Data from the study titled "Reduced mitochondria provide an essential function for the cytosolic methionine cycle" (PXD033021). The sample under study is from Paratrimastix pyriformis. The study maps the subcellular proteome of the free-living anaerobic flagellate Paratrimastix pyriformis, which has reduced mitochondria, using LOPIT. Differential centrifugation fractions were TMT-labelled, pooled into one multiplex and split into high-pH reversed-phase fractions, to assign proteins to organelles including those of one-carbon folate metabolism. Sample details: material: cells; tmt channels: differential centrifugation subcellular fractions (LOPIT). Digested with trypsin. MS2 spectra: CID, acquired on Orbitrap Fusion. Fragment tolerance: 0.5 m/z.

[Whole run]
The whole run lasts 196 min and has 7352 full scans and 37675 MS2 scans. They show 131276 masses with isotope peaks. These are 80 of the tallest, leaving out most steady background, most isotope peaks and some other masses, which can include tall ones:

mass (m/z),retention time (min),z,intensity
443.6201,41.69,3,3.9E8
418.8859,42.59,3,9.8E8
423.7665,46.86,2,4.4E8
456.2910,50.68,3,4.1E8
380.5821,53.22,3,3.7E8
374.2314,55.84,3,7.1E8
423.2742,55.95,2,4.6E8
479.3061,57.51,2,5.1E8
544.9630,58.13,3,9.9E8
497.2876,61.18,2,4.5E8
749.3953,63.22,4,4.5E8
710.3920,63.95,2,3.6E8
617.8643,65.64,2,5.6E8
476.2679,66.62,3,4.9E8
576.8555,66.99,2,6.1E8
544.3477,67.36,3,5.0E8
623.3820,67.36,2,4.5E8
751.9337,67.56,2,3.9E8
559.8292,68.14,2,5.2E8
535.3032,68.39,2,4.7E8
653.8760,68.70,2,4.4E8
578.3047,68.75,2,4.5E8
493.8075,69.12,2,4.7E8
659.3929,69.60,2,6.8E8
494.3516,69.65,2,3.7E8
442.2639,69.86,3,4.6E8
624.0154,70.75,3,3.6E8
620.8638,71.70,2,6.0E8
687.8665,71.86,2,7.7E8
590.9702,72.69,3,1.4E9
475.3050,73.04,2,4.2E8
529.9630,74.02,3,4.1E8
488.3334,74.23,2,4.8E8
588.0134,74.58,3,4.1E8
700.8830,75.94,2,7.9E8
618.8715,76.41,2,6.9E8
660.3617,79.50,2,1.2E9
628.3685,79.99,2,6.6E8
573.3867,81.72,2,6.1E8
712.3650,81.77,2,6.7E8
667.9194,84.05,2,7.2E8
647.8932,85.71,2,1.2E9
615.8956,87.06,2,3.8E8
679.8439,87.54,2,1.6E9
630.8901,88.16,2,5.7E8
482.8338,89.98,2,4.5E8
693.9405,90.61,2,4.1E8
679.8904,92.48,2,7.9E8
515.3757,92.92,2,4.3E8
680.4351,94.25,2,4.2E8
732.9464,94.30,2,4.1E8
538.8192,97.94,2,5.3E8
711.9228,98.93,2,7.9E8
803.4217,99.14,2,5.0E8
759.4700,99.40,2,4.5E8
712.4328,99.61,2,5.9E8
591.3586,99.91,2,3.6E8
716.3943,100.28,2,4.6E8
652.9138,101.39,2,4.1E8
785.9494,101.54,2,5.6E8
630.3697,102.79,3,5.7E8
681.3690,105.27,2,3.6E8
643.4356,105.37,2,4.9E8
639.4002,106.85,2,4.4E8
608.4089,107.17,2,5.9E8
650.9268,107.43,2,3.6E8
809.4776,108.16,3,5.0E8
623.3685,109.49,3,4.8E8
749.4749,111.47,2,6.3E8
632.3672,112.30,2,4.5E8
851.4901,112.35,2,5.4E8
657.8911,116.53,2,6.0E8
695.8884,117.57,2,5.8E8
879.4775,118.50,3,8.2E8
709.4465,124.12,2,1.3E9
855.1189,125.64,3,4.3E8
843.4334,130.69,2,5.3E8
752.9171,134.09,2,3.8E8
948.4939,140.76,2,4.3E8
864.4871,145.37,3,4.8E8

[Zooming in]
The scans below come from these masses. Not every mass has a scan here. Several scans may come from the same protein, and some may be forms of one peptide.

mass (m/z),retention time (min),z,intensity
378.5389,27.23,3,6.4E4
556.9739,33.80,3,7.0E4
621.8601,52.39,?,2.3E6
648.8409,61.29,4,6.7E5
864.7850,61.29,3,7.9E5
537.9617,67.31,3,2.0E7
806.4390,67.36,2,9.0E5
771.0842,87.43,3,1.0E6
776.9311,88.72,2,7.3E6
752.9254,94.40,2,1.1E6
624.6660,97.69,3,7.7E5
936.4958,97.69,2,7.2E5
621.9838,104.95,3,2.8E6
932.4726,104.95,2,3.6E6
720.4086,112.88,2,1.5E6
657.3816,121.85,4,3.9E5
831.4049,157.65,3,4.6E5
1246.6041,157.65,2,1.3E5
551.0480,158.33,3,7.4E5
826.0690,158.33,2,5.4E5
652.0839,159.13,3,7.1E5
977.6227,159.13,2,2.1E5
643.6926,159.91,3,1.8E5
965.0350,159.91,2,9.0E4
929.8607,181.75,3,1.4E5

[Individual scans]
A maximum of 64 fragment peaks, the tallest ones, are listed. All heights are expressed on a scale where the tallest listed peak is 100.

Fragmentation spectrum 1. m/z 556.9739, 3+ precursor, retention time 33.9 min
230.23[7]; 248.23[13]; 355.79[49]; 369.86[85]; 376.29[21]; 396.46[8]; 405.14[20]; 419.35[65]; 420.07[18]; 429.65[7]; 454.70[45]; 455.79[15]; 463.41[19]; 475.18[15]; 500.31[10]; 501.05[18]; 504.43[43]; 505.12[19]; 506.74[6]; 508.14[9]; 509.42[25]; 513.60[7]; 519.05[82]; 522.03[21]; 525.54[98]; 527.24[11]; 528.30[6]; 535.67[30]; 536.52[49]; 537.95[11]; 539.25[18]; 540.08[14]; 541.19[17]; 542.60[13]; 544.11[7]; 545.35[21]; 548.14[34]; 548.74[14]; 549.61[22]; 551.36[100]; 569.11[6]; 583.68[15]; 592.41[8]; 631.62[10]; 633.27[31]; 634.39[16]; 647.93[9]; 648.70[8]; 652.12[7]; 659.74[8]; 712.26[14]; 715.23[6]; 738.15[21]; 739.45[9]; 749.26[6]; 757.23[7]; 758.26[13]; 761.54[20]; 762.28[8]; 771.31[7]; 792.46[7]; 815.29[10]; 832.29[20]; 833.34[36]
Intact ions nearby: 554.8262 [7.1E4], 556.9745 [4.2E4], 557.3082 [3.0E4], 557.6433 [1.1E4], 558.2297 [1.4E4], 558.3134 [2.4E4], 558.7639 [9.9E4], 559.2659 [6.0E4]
Fragment annotation: -
First choice: unknown

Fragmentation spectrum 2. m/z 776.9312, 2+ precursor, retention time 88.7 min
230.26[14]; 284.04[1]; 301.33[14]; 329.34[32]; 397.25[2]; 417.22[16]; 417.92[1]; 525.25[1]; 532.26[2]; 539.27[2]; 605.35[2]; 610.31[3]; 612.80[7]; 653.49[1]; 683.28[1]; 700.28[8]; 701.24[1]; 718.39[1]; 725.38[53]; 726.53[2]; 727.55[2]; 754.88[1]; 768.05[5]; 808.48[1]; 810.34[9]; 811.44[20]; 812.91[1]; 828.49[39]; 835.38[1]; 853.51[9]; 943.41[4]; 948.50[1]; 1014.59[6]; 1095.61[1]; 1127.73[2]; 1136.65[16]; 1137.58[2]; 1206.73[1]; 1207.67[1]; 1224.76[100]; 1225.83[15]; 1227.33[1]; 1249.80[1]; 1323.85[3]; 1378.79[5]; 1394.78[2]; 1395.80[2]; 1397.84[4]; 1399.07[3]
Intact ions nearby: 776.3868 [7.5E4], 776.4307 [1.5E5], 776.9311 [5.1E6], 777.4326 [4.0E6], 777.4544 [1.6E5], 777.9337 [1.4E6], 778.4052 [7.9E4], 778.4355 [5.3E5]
Fragment annotation: 417.22: y3, 532.26: y4, 700.28: y6, 828.49: y7, 943.41: y8, 1014.59: y9, 1224.76: y11, 612.80: y11²⁺, 329.34: b1, 539.27: b3, 610.31: b4, 725.38: b5, 853.51: b6, 1136.65: b9, 1378.79: b11, 810.34: y7-H2O, 811.44: y7-NH3, 301.33: a1, 768.05: prec-H2O²⁺, 701.24: y6 iso1, 726.53: b5 iso1, 1137.58: b9 iso1, 1225.83: y11 iso1
First choice: [TMT6plex]-VPLADQPADIER
P(correct): 0.99
Other candidates: -
Source protein: Dynamin-related protein (PAPYR_10702, A0ABQ8U805)

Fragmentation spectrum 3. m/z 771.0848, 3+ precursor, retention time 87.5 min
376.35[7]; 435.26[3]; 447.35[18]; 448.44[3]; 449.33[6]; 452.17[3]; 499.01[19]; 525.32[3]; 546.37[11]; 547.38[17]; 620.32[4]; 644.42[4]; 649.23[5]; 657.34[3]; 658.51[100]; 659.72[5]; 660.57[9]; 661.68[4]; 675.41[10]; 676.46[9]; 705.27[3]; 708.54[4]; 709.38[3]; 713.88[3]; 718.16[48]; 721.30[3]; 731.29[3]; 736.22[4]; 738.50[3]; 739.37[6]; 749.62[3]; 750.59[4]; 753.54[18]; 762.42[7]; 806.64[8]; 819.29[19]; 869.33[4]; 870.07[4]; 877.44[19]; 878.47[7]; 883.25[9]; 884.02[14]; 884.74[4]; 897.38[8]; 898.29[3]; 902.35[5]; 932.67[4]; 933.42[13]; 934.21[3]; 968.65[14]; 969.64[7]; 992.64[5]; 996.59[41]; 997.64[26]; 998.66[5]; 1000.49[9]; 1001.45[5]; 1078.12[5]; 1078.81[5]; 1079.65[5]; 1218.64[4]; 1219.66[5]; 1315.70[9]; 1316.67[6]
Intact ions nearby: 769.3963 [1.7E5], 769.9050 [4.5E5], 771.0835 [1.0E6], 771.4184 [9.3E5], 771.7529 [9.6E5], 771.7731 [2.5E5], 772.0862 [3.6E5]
Fragment annotation: 376.35: y1, 447.35: y2, 546.37: y3, 675.41: y4, 877.44: y6, 992.64: y7, 1218.64: y9, 1315.70: y10, 658.51: y10²⁺, 644.42: b3, 897.38: b6, 449.33: b6²⁺, 996.59: b7, 499.01: b7²⁺, 547.38: b8²⁺, 660.57: b10²⁺, 718.16: b11²⁺, 753.54: b12²⁺, 819.29: b13²⁺, 883.25: b14²⁺, 933.42: b15²⁺, 448.44: y2 iso1, 878.47: y6 iso1, 898.29: b6 iso1, 997.64: b7 iso1, 1316.67: y10 iso1
First choice: [TMT6plex]-EREPGVVPPEDAMEVAK[TMT6plex]
P(correct): 0.99
Other candidates: -
Source protein: Actin-related protein 3 (PAPYR_697, A0ABQ8UU89)

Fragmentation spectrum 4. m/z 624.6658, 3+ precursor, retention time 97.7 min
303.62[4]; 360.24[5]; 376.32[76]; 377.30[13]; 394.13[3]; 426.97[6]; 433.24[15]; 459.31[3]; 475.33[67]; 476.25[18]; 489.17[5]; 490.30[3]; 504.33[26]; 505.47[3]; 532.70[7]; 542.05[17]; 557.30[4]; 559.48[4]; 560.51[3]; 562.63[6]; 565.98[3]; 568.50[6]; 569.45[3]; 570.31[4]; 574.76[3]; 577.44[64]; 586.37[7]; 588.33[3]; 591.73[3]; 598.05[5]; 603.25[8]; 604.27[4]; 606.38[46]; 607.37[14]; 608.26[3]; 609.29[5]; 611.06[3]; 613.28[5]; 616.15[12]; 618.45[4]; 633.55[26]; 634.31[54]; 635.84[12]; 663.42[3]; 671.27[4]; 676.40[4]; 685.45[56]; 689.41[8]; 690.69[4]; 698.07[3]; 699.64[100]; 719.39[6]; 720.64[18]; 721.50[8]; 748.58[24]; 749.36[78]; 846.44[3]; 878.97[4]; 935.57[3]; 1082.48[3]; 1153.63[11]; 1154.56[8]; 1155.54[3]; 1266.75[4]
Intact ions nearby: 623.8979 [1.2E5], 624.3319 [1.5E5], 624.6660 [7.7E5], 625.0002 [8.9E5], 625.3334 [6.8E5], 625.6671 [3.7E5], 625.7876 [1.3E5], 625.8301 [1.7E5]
Fragment annotation: 376.32: y1, 475.33: y2, 606.38: y3, 360.24: y4²⁺, 459.31: b2, 689.41: b4, 1082.48: b7, 542.05: b7²⁺, 1153.63: b8, 577.44: b8²⁺, 1266.75: b9, 634.31: b9²⁺, 699.64: b10²⁺, 749.36: b11²⁺, 377.30: y1 iso1, 476.25: y2 iso1, 607.37: y3 iso1, 1154.56: b8 iso1
First choice: [TMT6plex]-TQTEYDDALMVK[TMT6plex]
P(correct): 0.99
Other candidates: -
Source protein: Transmembrane protein 16H (PAPYR_3240, A0ABQ8UP45)

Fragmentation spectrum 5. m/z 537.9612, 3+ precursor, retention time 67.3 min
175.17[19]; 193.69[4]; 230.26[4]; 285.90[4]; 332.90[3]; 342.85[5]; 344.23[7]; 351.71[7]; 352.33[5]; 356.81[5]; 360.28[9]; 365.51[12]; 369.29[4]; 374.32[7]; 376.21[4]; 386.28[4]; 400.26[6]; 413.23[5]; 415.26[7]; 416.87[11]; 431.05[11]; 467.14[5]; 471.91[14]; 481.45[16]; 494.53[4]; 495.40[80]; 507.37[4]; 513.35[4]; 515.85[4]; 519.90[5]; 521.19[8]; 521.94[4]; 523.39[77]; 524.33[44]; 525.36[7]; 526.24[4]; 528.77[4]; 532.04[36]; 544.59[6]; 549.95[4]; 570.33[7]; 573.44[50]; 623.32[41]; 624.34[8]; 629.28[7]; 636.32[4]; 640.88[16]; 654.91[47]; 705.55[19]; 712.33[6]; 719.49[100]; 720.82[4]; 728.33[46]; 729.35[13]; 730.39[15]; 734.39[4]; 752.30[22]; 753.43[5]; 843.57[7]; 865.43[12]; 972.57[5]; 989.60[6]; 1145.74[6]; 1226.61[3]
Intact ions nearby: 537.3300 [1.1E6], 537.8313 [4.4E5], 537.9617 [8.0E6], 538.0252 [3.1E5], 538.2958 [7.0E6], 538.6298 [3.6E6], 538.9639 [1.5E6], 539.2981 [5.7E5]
Fragment annotation: 175.17: y1, 467.14: y3, 623.32: y5, 752.30: y6, 865.43: y7, 1226.61: y10, 386.28: b1, 193.69: b1²⁺, 374.32: b4²⁺, 431.05: b5²⁺, 989.60: b6, 495.40: b6²⁺, 1145.74: b8, 573.44: b8²⁺, 654.91: b9²⁺, 719.49: b10²⁺, 734.39: y6-H2O, 730.39: b4-NH3, 972.57: b6-NH3, 532.04: prec-H2O³⁺, 624.34: y5 iso1, 753.43: y6 iso1
First choice: [TMT6plex]-RPYTLEVGYER
P(correct): 0.99
Other candidates: -
Source protein: Actin-related protein 3 (PAPYR_697, A0ABQ8UU89)

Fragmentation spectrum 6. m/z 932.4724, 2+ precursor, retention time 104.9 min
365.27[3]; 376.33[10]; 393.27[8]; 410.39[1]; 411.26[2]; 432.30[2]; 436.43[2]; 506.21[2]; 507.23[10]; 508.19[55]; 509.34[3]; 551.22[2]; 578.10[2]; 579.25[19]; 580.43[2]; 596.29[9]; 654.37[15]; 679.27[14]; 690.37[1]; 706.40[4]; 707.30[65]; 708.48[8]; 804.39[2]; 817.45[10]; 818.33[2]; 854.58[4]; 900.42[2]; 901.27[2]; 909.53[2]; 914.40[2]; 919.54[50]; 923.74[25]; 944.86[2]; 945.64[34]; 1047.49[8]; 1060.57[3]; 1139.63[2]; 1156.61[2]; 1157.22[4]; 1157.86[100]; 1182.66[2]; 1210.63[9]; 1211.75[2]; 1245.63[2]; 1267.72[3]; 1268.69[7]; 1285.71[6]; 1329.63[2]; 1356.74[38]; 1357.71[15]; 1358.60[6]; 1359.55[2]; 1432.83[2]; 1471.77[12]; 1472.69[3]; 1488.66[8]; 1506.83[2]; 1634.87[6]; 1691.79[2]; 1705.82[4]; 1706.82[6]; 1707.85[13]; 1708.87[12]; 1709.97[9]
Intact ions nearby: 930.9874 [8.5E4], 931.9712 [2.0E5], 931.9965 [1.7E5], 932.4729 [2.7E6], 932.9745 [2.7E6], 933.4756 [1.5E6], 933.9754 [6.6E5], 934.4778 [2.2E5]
Fragment annotation: 376.33: y1, 507.23: y2, 654.37: y3, 817.45: y4, 945.64: y5, 1060.57: y6, 1157.86: y7, 1285.71: y8, 1356.74: y9, 1471.77: y10, 393.27: b1, 508.19: b2, 579.25: b3, 707.30: b4, 919.54: b6, 1047.49: b7, 1210.63: b8, 1357.71: b9, 1488.66: b10, 1139.63: y7-H2O, 1267.72: y8-H2O, 1268.69: y8-NH3, 690.37: b4-NH3, 365.27: a1, 551.22: a3, 1182.66: a8, 679.27: y9²⁺ or a4, 923.74: prec-H2O²⁺, 509.34: b2 iso1, 580.43: b3 iso1, 708.48: b4 iso1, 818.33: y4 iso1, 1211.75: b8 iso1, 1358.60: b9 iso1, 1472.69: y10 iso1
First choice: [TMT6plex]-YDAQPDQYFMK[TMT6plex]
P(correct): 0.99
Other candidates: -
Source protein: Actin-related protein 3 (PAPYR_697, A0ABQ8UU89)

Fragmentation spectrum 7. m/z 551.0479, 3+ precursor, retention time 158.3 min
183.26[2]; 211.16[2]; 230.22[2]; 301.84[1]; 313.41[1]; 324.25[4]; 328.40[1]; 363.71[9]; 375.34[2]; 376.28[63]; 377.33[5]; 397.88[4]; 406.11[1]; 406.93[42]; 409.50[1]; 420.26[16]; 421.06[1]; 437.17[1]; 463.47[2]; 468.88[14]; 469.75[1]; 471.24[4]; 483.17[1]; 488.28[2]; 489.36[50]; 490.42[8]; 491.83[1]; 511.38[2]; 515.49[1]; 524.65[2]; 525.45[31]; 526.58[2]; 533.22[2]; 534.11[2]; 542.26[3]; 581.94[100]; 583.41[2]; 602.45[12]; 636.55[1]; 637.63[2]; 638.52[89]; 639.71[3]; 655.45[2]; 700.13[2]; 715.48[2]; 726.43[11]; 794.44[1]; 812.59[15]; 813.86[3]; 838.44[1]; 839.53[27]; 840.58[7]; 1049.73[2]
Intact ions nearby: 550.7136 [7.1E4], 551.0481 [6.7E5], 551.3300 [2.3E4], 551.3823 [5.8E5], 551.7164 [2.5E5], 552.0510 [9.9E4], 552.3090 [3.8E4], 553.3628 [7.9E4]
Fragment annotation: 376.28: y1, 489.36: y2, 602.45: y3, 715.48: y4, 812.59: y5, 406.93: y5²⁺, 463.47: y6²⁺, 471.24: b2, 542.26: b3, 655.45: b4, 726.43: b5, 363.71: b5²⁺, 839.53: b6, 420.26: b6²⁺, 468.88: b7²⁺, 1049.73: b8, 525.45: b8²⁺, 581.94: b9²⁺, 638.52: b10²⁺, 397.88: y5-H2O²⁺, 377.33: y1 iso1, 490.42: y2 iso1, 840.58: b6 iso1
First choice: [TMT6plex]-IQAIALPLLLK[TMT6plex]
P(correct): 0.99
Other candidates: -
Source protein: RNA helicase (PAPYR_8073, A0ABQ8UBL3)

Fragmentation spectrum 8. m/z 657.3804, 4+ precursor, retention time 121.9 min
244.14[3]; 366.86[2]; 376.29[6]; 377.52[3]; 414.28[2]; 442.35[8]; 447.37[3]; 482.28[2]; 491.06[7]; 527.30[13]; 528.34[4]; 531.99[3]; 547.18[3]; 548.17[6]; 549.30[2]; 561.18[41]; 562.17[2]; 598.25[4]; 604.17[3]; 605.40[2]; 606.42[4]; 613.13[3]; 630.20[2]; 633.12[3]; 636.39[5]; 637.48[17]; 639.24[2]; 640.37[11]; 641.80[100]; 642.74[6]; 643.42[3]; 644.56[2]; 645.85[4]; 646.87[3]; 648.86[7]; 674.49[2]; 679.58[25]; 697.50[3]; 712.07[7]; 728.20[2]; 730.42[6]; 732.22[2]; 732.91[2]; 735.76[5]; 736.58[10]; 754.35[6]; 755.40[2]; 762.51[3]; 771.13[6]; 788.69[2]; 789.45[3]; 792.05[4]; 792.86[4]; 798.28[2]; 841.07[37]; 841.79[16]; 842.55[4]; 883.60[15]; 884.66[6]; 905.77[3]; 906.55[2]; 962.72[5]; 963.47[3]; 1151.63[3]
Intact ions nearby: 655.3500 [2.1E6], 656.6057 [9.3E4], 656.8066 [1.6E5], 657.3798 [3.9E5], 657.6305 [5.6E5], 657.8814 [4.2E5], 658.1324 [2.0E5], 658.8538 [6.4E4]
Fragment annotation: -
First choice: unknown

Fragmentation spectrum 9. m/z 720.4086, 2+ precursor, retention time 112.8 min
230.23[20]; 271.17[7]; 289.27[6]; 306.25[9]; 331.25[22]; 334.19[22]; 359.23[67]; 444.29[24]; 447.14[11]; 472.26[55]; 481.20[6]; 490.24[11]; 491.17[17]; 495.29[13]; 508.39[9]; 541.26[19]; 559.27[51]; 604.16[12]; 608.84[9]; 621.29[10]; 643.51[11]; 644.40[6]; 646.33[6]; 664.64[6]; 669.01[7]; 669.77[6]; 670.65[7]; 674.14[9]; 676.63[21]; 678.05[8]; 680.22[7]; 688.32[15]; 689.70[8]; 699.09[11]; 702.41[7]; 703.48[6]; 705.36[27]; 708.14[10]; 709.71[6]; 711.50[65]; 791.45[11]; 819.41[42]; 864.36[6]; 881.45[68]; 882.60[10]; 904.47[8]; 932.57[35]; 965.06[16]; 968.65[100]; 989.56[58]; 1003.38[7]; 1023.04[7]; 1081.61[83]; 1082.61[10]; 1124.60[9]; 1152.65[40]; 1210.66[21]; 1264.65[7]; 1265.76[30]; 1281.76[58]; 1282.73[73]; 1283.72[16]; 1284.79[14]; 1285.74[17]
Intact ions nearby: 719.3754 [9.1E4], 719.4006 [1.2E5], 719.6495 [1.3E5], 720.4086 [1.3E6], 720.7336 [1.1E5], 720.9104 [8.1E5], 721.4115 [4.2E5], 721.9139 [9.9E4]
Fragment annotation: 508.39: y4, 621.29: y5, 881.45: y7, 968.65: y8, 1081.61: y9, 359.23: b1, 472.26: b2, 559.27: b3, 819.41: b5, 932.57: b6, 989.56: b7, 1152.65: b8, 1265.76: b9, 271.17: y2-NH3, 490.24: y4-H2O, 331.25: a1, 444.29: a2, 791.45: a5, 904.47: a6, 1124.60: a8, 541.26: b3-H2O or y9²⁺, 711.50: prec-H2O²⁺, 882.60: y7 iso1, 1082.61: y9 iso1
First choice: [TMT6plex]-EISPYLGYLR
P(correct): 0.99
Other candidates: -
Source protein: Transmembrane protein 16H (PAPYR_3240, A0ABQ8UP45)

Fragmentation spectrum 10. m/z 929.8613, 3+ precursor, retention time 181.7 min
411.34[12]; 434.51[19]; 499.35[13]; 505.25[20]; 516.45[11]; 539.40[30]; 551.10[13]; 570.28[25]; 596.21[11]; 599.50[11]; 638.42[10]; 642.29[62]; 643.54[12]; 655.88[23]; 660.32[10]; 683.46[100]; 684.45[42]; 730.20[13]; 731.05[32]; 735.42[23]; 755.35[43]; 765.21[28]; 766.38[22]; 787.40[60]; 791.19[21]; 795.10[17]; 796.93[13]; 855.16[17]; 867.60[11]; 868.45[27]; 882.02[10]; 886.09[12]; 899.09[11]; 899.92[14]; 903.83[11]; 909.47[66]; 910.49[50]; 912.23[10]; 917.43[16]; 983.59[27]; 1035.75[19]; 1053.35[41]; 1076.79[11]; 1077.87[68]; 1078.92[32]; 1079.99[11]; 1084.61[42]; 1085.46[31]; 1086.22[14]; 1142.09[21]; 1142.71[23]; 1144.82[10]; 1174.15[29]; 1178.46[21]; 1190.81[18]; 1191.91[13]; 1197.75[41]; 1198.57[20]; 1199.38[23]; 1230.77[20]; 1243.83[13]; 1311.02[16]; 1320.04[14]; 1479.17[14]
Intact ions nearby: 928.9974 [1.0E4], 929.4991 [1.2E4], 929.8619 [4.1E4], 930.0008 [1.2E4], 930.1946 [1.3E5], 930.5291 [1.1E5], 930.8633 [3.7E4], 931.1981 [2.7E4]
Fragment annotation: 505.25: y4, 642.29: y5, 755.35: y6, 868.45: y7, 983.59: y8, 1084.61: y9, 1197.75: y10, 599.50: y10²⁺, 655.88: y11²⁺, 1053.35: y19²⁺, 499.35: b3, 570.28: b4, 683.46: b5, 909.47: b7, 1077.87: b9, 1190.81: b10, 1142.09: b20²⁺, 684.45: b5 iso1, 1078.92: b9 iso1, 1085.46: y9 iso1, 1191.91: b10 iso1, 1198.57: y10 iso1
First choice: [TMT6plex]-VLGALPEPAIEGTLLTDLIHAMQR
P(correct): 0.99
Other candidates: -
Source protein: Uncharacterized protein (PAPYR_3381, A0ABQ8UQP6)

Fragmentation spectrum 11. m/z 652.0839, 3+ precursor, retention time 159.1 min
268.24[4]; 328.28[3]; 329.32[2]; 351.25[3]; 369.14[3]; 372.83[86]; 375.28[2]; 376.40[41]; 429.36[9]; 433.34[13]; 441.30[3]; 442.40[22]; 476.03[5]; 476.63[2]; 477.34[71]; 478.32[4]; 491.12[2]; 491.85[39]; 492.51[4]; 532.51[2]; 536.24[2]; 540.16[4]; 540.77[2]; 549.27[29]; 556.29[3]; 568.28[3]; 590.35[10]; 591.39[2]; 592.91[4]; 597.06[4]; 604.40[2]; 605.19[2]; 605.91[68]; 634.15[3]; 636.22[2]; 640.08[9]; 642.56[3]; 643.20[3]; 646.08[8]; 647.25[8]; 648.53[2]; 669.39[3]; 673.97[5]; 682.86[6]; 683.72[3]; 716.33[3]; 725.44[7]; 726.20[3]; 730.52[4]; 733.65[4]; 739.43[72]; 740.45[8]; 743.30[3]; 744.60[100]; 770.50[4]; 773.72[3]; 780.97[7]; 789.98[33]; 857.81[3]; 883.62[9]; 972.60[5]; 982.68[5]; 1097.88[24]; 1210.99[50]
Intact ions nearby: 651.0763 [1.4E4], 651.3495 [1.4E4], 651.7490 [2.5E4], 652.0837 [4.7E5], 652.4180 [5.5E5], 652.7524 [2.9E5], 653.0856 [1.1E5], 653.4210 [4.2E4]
Fragment annotation: 376.40: y1, 477.34: y2, 590.35: y3, 647.25: y4, 744.60: y5, 372.83: y5²⁺, 429.36: y6²⁺, 972.60: y7, 592.91: y9²⁺, 442.40: b2, 556.29: b3, 669.39: b4, 770.50: b5, 883.62: b6, 982.68: b7, 491.85: b7²⁺, 1097.88: b8, 549.27: b8²⁺, 1210.99: b9, 605.91: b9²⁺, 739.43: b12²⁺, 789.98: b13²⁺, 478.32: y2 iso1, 591.39: y3 iso1
First choice: [TMT6plex]-VLNLTLVDLPGITK[TMT6plex]
P(correct): 0.99
Other candidates: -
Source protein: Dynamin-related protein (PAPYR_10702, A0ABQ8U805)

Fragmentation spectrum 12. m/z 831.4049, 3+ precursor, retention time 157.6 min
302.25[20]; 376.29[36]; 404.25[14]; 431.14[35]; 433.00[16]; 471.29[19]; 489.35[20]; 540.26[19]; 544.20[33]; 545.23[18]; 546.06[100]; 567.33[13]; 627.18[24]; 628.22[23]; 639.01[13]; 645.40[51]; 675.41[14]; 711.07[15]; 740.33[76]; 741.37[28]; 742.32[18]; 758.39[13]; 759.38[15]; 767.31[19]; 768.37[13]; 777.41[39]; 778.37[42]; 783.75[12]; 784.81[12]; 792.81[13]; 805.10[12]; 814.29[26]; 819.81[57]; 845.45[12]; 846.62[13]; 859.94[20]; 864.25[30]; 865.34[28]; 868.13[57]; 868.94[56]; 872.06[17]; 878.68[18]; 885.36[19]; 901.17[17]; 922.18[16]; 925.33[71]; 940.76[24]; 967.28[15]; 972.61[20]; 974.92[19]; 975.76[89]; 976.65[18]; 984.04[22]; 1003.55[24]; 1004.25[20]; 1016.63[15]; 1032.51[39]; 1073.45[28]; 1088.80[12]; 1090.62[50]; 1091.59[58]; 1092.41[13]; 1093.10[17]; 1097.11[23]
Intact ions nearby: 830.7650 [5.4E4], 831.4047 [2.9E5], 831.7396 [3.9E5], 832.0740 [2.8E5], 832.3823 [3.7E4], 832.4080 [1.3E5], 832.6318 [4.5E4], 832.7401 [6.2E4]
Fragment annotation: 404.25: y4, 567.33: y5, 777.41: y7, 864.25: y8, 1090.62: y10, 546.06: y10²⁺, 868.13: y16²⁺, 974.92: y18²⁺, 302.25: b2, 431.14: b3, 544.20: b4, 758.39: b6, 845.45: b7, 1073.45: b9, 759.38: y7-H2O, 627.18: b5-H2O, 740.33: b6-H2O, 741.37: b6-H2O iso1
First choice: [Acetyl]-MQELTLSDLQSNPESPLYAASR
P(correct): 0.99
Other candidates: -
Source protein: RNA helicase (PAPYR_8073, A0ABQ8UBL3)

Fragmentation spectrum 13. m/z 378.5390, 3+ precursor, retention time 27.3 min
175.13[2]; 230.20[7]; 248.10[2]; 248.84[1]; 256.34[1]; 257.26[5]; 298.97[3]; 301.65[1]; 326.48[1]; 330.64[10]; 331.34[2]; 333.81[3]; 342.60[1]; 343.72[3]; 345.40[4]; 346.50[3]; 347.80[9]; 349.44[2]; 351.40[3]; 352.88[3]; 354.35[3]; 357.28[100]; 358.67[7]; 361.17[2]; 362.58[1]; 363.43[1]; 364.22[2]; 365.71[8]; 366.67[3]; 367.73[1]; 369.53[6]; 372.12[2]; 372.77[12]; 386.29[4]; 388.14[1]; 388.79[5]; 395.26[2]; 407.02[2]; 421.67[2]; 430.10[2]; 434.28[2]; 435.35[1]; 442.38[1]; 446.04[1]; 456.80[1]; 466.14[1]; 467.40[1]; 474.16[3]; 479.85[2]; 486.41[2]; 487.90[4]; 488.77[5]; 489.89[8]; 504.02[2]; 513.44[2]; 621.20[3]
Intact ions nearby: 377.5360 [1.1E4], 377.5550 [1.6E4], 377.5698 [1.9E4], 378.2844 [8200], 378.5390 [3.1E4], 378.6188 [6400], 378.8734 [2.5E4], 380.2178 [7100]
Fragment annotation: -
First choice: no peptide assigned

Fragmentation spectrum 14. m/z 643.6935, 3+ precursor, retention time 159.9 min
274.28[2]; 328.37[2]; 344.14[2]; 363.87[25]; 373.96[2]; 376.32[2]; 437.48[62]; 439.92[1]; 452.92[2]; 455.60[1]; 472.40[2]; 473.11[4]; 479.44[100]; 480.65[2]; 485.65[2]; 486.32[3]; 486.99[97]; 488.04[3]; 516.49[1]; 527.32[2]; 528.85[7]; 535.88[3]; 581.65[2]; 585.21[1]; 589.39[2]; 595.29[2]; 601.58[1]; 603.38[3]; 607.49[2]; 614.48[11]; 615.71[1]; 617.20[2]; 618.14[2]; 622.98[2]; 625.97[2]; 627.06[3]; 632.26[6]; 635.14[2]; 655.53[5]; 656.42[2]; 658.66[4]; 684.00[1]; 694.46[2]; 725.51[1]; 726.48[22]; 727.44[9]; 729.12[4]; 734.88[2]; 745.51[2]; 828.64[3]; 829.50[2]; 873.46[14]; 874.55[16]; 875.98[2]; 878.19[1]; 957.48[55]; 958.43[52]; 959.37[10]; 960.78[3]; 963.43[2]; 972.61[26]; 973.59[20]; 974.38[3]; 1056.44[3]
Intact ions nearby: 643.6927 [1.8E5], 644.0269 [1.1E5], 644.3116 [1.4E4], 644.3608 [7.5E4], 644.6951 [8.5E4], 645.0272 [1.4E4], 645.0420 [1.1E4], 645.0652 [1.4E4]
Fragment annotation: 614.48: y5, 957.48: y8, 479.44: y8²⁺, 1056.44: y9, 528.85: y9²⁺, 527.32: b3, 655.53: b4, 726.48: b5, 363.87: b5²⁺, 873.46: b6, 437.48: b6²⁺, 972.61: b7, 486.99: b7²⁺, 658.66: b10²⁺, 828.64: b13²⁺, 656.42: b4 iso1, 727.44: b5 iso1
First choice: [TMT6plex]-LALQAFVPDMPGWVR
P(correct): 0.99
Other candidates: -
Source protein: Transmembrane protein 16H (PAPYR_3240, A0ABQ8UP45)

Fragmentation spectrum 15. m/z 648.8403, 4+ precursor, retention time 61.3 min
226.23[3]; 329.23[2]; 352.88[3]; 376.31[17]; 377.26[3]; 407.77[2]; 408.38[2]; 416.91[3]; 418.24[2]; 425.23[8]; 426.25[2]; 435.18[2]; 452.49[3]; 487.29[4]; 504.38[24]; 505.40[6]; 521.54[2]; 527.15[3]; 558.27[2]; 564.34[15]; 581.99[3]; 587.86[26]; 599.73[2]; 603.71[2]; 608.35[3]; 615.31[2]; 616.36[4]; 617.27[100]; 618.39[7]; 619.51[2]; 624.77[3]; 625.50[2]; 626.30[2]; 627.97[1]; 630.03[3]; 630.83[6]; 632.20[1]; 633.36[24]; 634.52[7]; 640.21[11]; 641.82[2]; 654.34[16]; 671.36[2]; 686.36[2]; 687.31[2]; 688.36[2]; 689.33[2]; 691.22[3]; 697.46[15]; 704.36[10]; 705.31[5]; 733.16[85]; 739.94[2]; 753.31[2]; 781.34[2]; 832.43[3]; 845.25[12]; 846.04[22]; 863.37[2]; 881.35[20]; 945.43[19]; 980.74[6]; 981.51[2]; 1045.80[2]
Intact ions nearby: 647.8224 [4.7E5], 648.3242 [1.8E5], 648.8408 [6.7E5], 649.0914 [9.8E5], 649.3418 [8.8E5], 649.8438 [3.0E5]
Fragment annotation: 376.31: y1, 504.38: y2, 633.36: y3, 704.36: y4, 352.88: y4²⁺, 832.43: y5, 416.91: y5²⁺, 452.49: y6²⁺, 640.21: b10²⁺, 697.46: b11²⁺, 733.16: b12²⁺, 845.25: b14²⁺, 881.35: b15²⁺, 945.43: b16²⁺, 980.74: b17²⁺, 487.29: y2-NH3, 615.31: y3-H2O, 616.36: y3-NH3, 654.34: b4-NH3, 377.26: y1 iso1, 505.40: y2 iso1, 634.52: y3 iso1, 705.31: y4 iso1
First choice: [TMT6plex]-EALQAQAAHEDAPQAQAEQK[TMT6plex]
P(correct): 0.99
Other candidates: -
Source protein: RNA helicase (PAPYR_8073, A0ABQ8UBL3)

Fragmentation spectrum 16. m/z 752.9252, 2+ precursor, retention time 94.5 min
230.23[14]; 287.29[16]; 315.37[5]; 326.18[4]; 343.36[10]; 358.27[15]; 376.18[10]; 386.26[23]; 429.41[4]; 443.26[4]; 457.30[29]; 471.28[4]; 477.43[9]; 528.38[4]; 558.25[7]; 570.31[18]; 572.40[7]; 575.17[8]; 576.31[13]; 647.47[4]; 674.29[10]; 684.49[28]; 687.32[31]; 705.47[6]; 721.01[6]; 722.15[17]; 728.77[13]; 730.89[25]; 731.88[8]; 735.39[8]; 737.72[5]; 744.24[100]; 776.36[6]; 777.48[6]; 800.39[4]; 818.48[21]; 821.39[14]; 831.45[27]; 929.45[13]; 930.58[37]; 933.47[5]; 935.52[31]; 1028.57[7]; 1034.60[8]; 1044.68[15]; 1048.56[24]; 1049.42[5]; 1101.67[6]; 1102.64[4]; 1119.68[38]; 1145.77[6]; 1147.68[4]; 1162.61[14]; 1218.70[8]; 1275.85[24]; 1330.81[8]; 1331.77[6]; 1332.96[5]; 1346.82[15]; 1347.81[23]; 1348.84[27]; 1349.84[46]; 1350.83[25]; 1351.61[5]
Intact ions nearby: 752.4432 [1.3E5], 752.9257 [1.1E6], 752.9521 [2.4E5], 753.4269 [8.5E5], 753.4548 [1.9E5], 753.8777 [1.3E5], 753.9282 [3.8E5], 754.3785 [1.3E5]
Fragment annotation: 575.17: y5, 674.29: y6, 821.39: y7, 935.52: y8, 1048.56: y9, 1119.68: y10, 1218.70: y11, 287.29: b1, 386.26: b2, 457.30: b3, 570.31: b4, 684.49: b5, 831.45: b6, 930.58: b7, 1044.68: b8, 1145.77: b9, 1330.81: b11, 443.26: y4-H2O, 558.25: y5-NH3, 1101.67: y10-H2O, 358.27: a2, 429.41: a3, 744.24: prec-H2O²⁺, 1049.42: y9 iso1, 1331.77: b11 iso1
First choice: [TMT6plex]-GVALNFVNTQGR
P(correct): 0.99
Other candidates: -
Source protein: RNA helicase (PAPYR_8073, A0ABQ8UBL3)

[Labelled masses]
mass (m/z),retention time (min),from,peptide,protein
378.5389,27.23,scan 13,unknown,-
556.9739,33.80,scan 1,unknown,-
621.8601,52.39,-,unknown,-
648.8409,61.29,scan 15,[TMT6plex]-EALQAQAAHEDAPQAQAEQK[TMT6plex],RNA helicase (A0ABQ8UBL3)
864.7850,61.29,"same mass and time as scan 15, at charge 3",[TMT6plex]-EALQAQAAHEDAPQAQAEQK[TMT6plex],RNA helicase (A0ABQ8UBL3)
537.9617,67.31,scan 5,[TMT6plex]-RPYTLEVGYER,Actin-related protein 3 (A0ABQ8UU89)
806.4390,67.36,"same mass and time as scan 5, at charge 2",[TMT6plex]-RPYTLEVGYER,Actin-related protein 3 (A0ABQ8UU89)
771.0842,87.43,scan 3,[TMT6plex]-EREPGVVPPEDAMEVAK[TMT6plex],Actin-related protein 3 (A0ABQ8UU89)
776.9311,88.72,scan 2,[TMT6plex]-VPLADQPADIER,Dynamin-related protein (A0ABQ8U805)
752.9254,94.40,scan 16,[TMT6plex]-GVALNFVNTQGR,RNA helicase (A0ABQ8UBL3)
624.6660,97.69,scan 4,[TMT6plex]-TQTEYDDALMVK[TMT6plex],Transmembrane protein 16H (A0ABQ8UP45)
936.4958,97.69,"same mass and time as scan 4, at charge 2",[TMT6plex]-TQTEYDDALMVK[TMT6plex],Transmembrane protein 16H (A0ABQ8UP45)
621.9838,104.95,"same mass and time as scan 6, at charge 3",[TMT6plex]-YDAQPDQYFMK[TMT6plex],Actin-related protein 3 (A0ABQ8UU89)
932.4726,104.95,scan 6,[TMT6plex]-YDAQPDQYFMK[TMT6plex],Actin-related protein 3 (A0ABQ8UU89)
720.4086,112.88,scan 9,[TMT6plex]-EISPYLGYLR,Transmembrane protein 16H (A0ABQ8UP45)
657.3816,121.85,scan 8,unknown,-
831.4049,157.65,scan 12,[Acetyl]-MQELTLSDLQSNPESPLYAASR,RNA helicase (A0ABQ8UBL3)
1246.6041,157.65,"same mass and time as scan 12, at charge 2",[Acetyl]-MQELTLSDLQSNPESPLYAASR,RNA helicase (A0ABQ8UBL3)
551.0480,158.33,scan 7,[TMT6plex]-IQAIALPLLLK[TMT6plex],RNA helicase (A0ABQ8UBL3)
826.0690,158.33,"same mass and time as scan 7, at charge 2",[TMT6plex]-IQAIALPLLLK[TMT6plex],RNA helicase (A0ABQ8UBL3)
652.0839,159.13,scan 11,[TMT6plex]-VLNLTLVDLPGITK[TMT6plex],Dynamin-related protein (A0ABQ8U805)
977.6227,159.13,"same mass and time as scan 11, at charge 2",[TMT6plex]-VLNLTLVDLPGITK[TMT6plex],Dynamin-related protein (A0ABQ8U805)
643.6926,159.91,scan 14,[TMT6plex]-LALQAFVPDMPGWVR,Transmembrane protein 16H (A0ABQ8UP45)
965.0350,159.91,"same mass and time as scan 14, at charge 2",[TMT6plex]-LALQAFVPDMPGWVR,Transmembrane protein 16H (A0ABQ8UP45)
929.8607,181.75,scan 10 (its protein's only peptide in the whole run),[TMT6plex]-VLGALPEPAIEGTLLTDLIHAMQR,Uncharacterized protein (A0ABQ8UQP6) (rests on one peptide)

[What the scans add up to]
- Scans 2 and 11: 2 peptides of Dynamin-related protein (PAPYR_10702, A0ABQ8U805). These scans cover residues 132-157 of its 805 residues.
- Scans 3, 5 and 6: 3 peptides of Actin-related protein 3 (PAPYR_697, A0ABQ8UU89). These scans cover residues 207-223, 243-253 and 263-273 of its 414 residues.
- Scans 4, 9 and 14: 3 peptides of Transmembrane protein 16H (PAPYR_3240, A0ABQ8UP45). These scans cover residues 625-634, 667-678 and 905-919 of its 1027 residues.
- Scans 7, 12, 15 and 16: 4 peptides of RNA helicase (PAPYR_8073, A0ABQ8UBL3). These scans cover residues 1-22, 48-58, 373-384 and 698-717 of its 824 residues.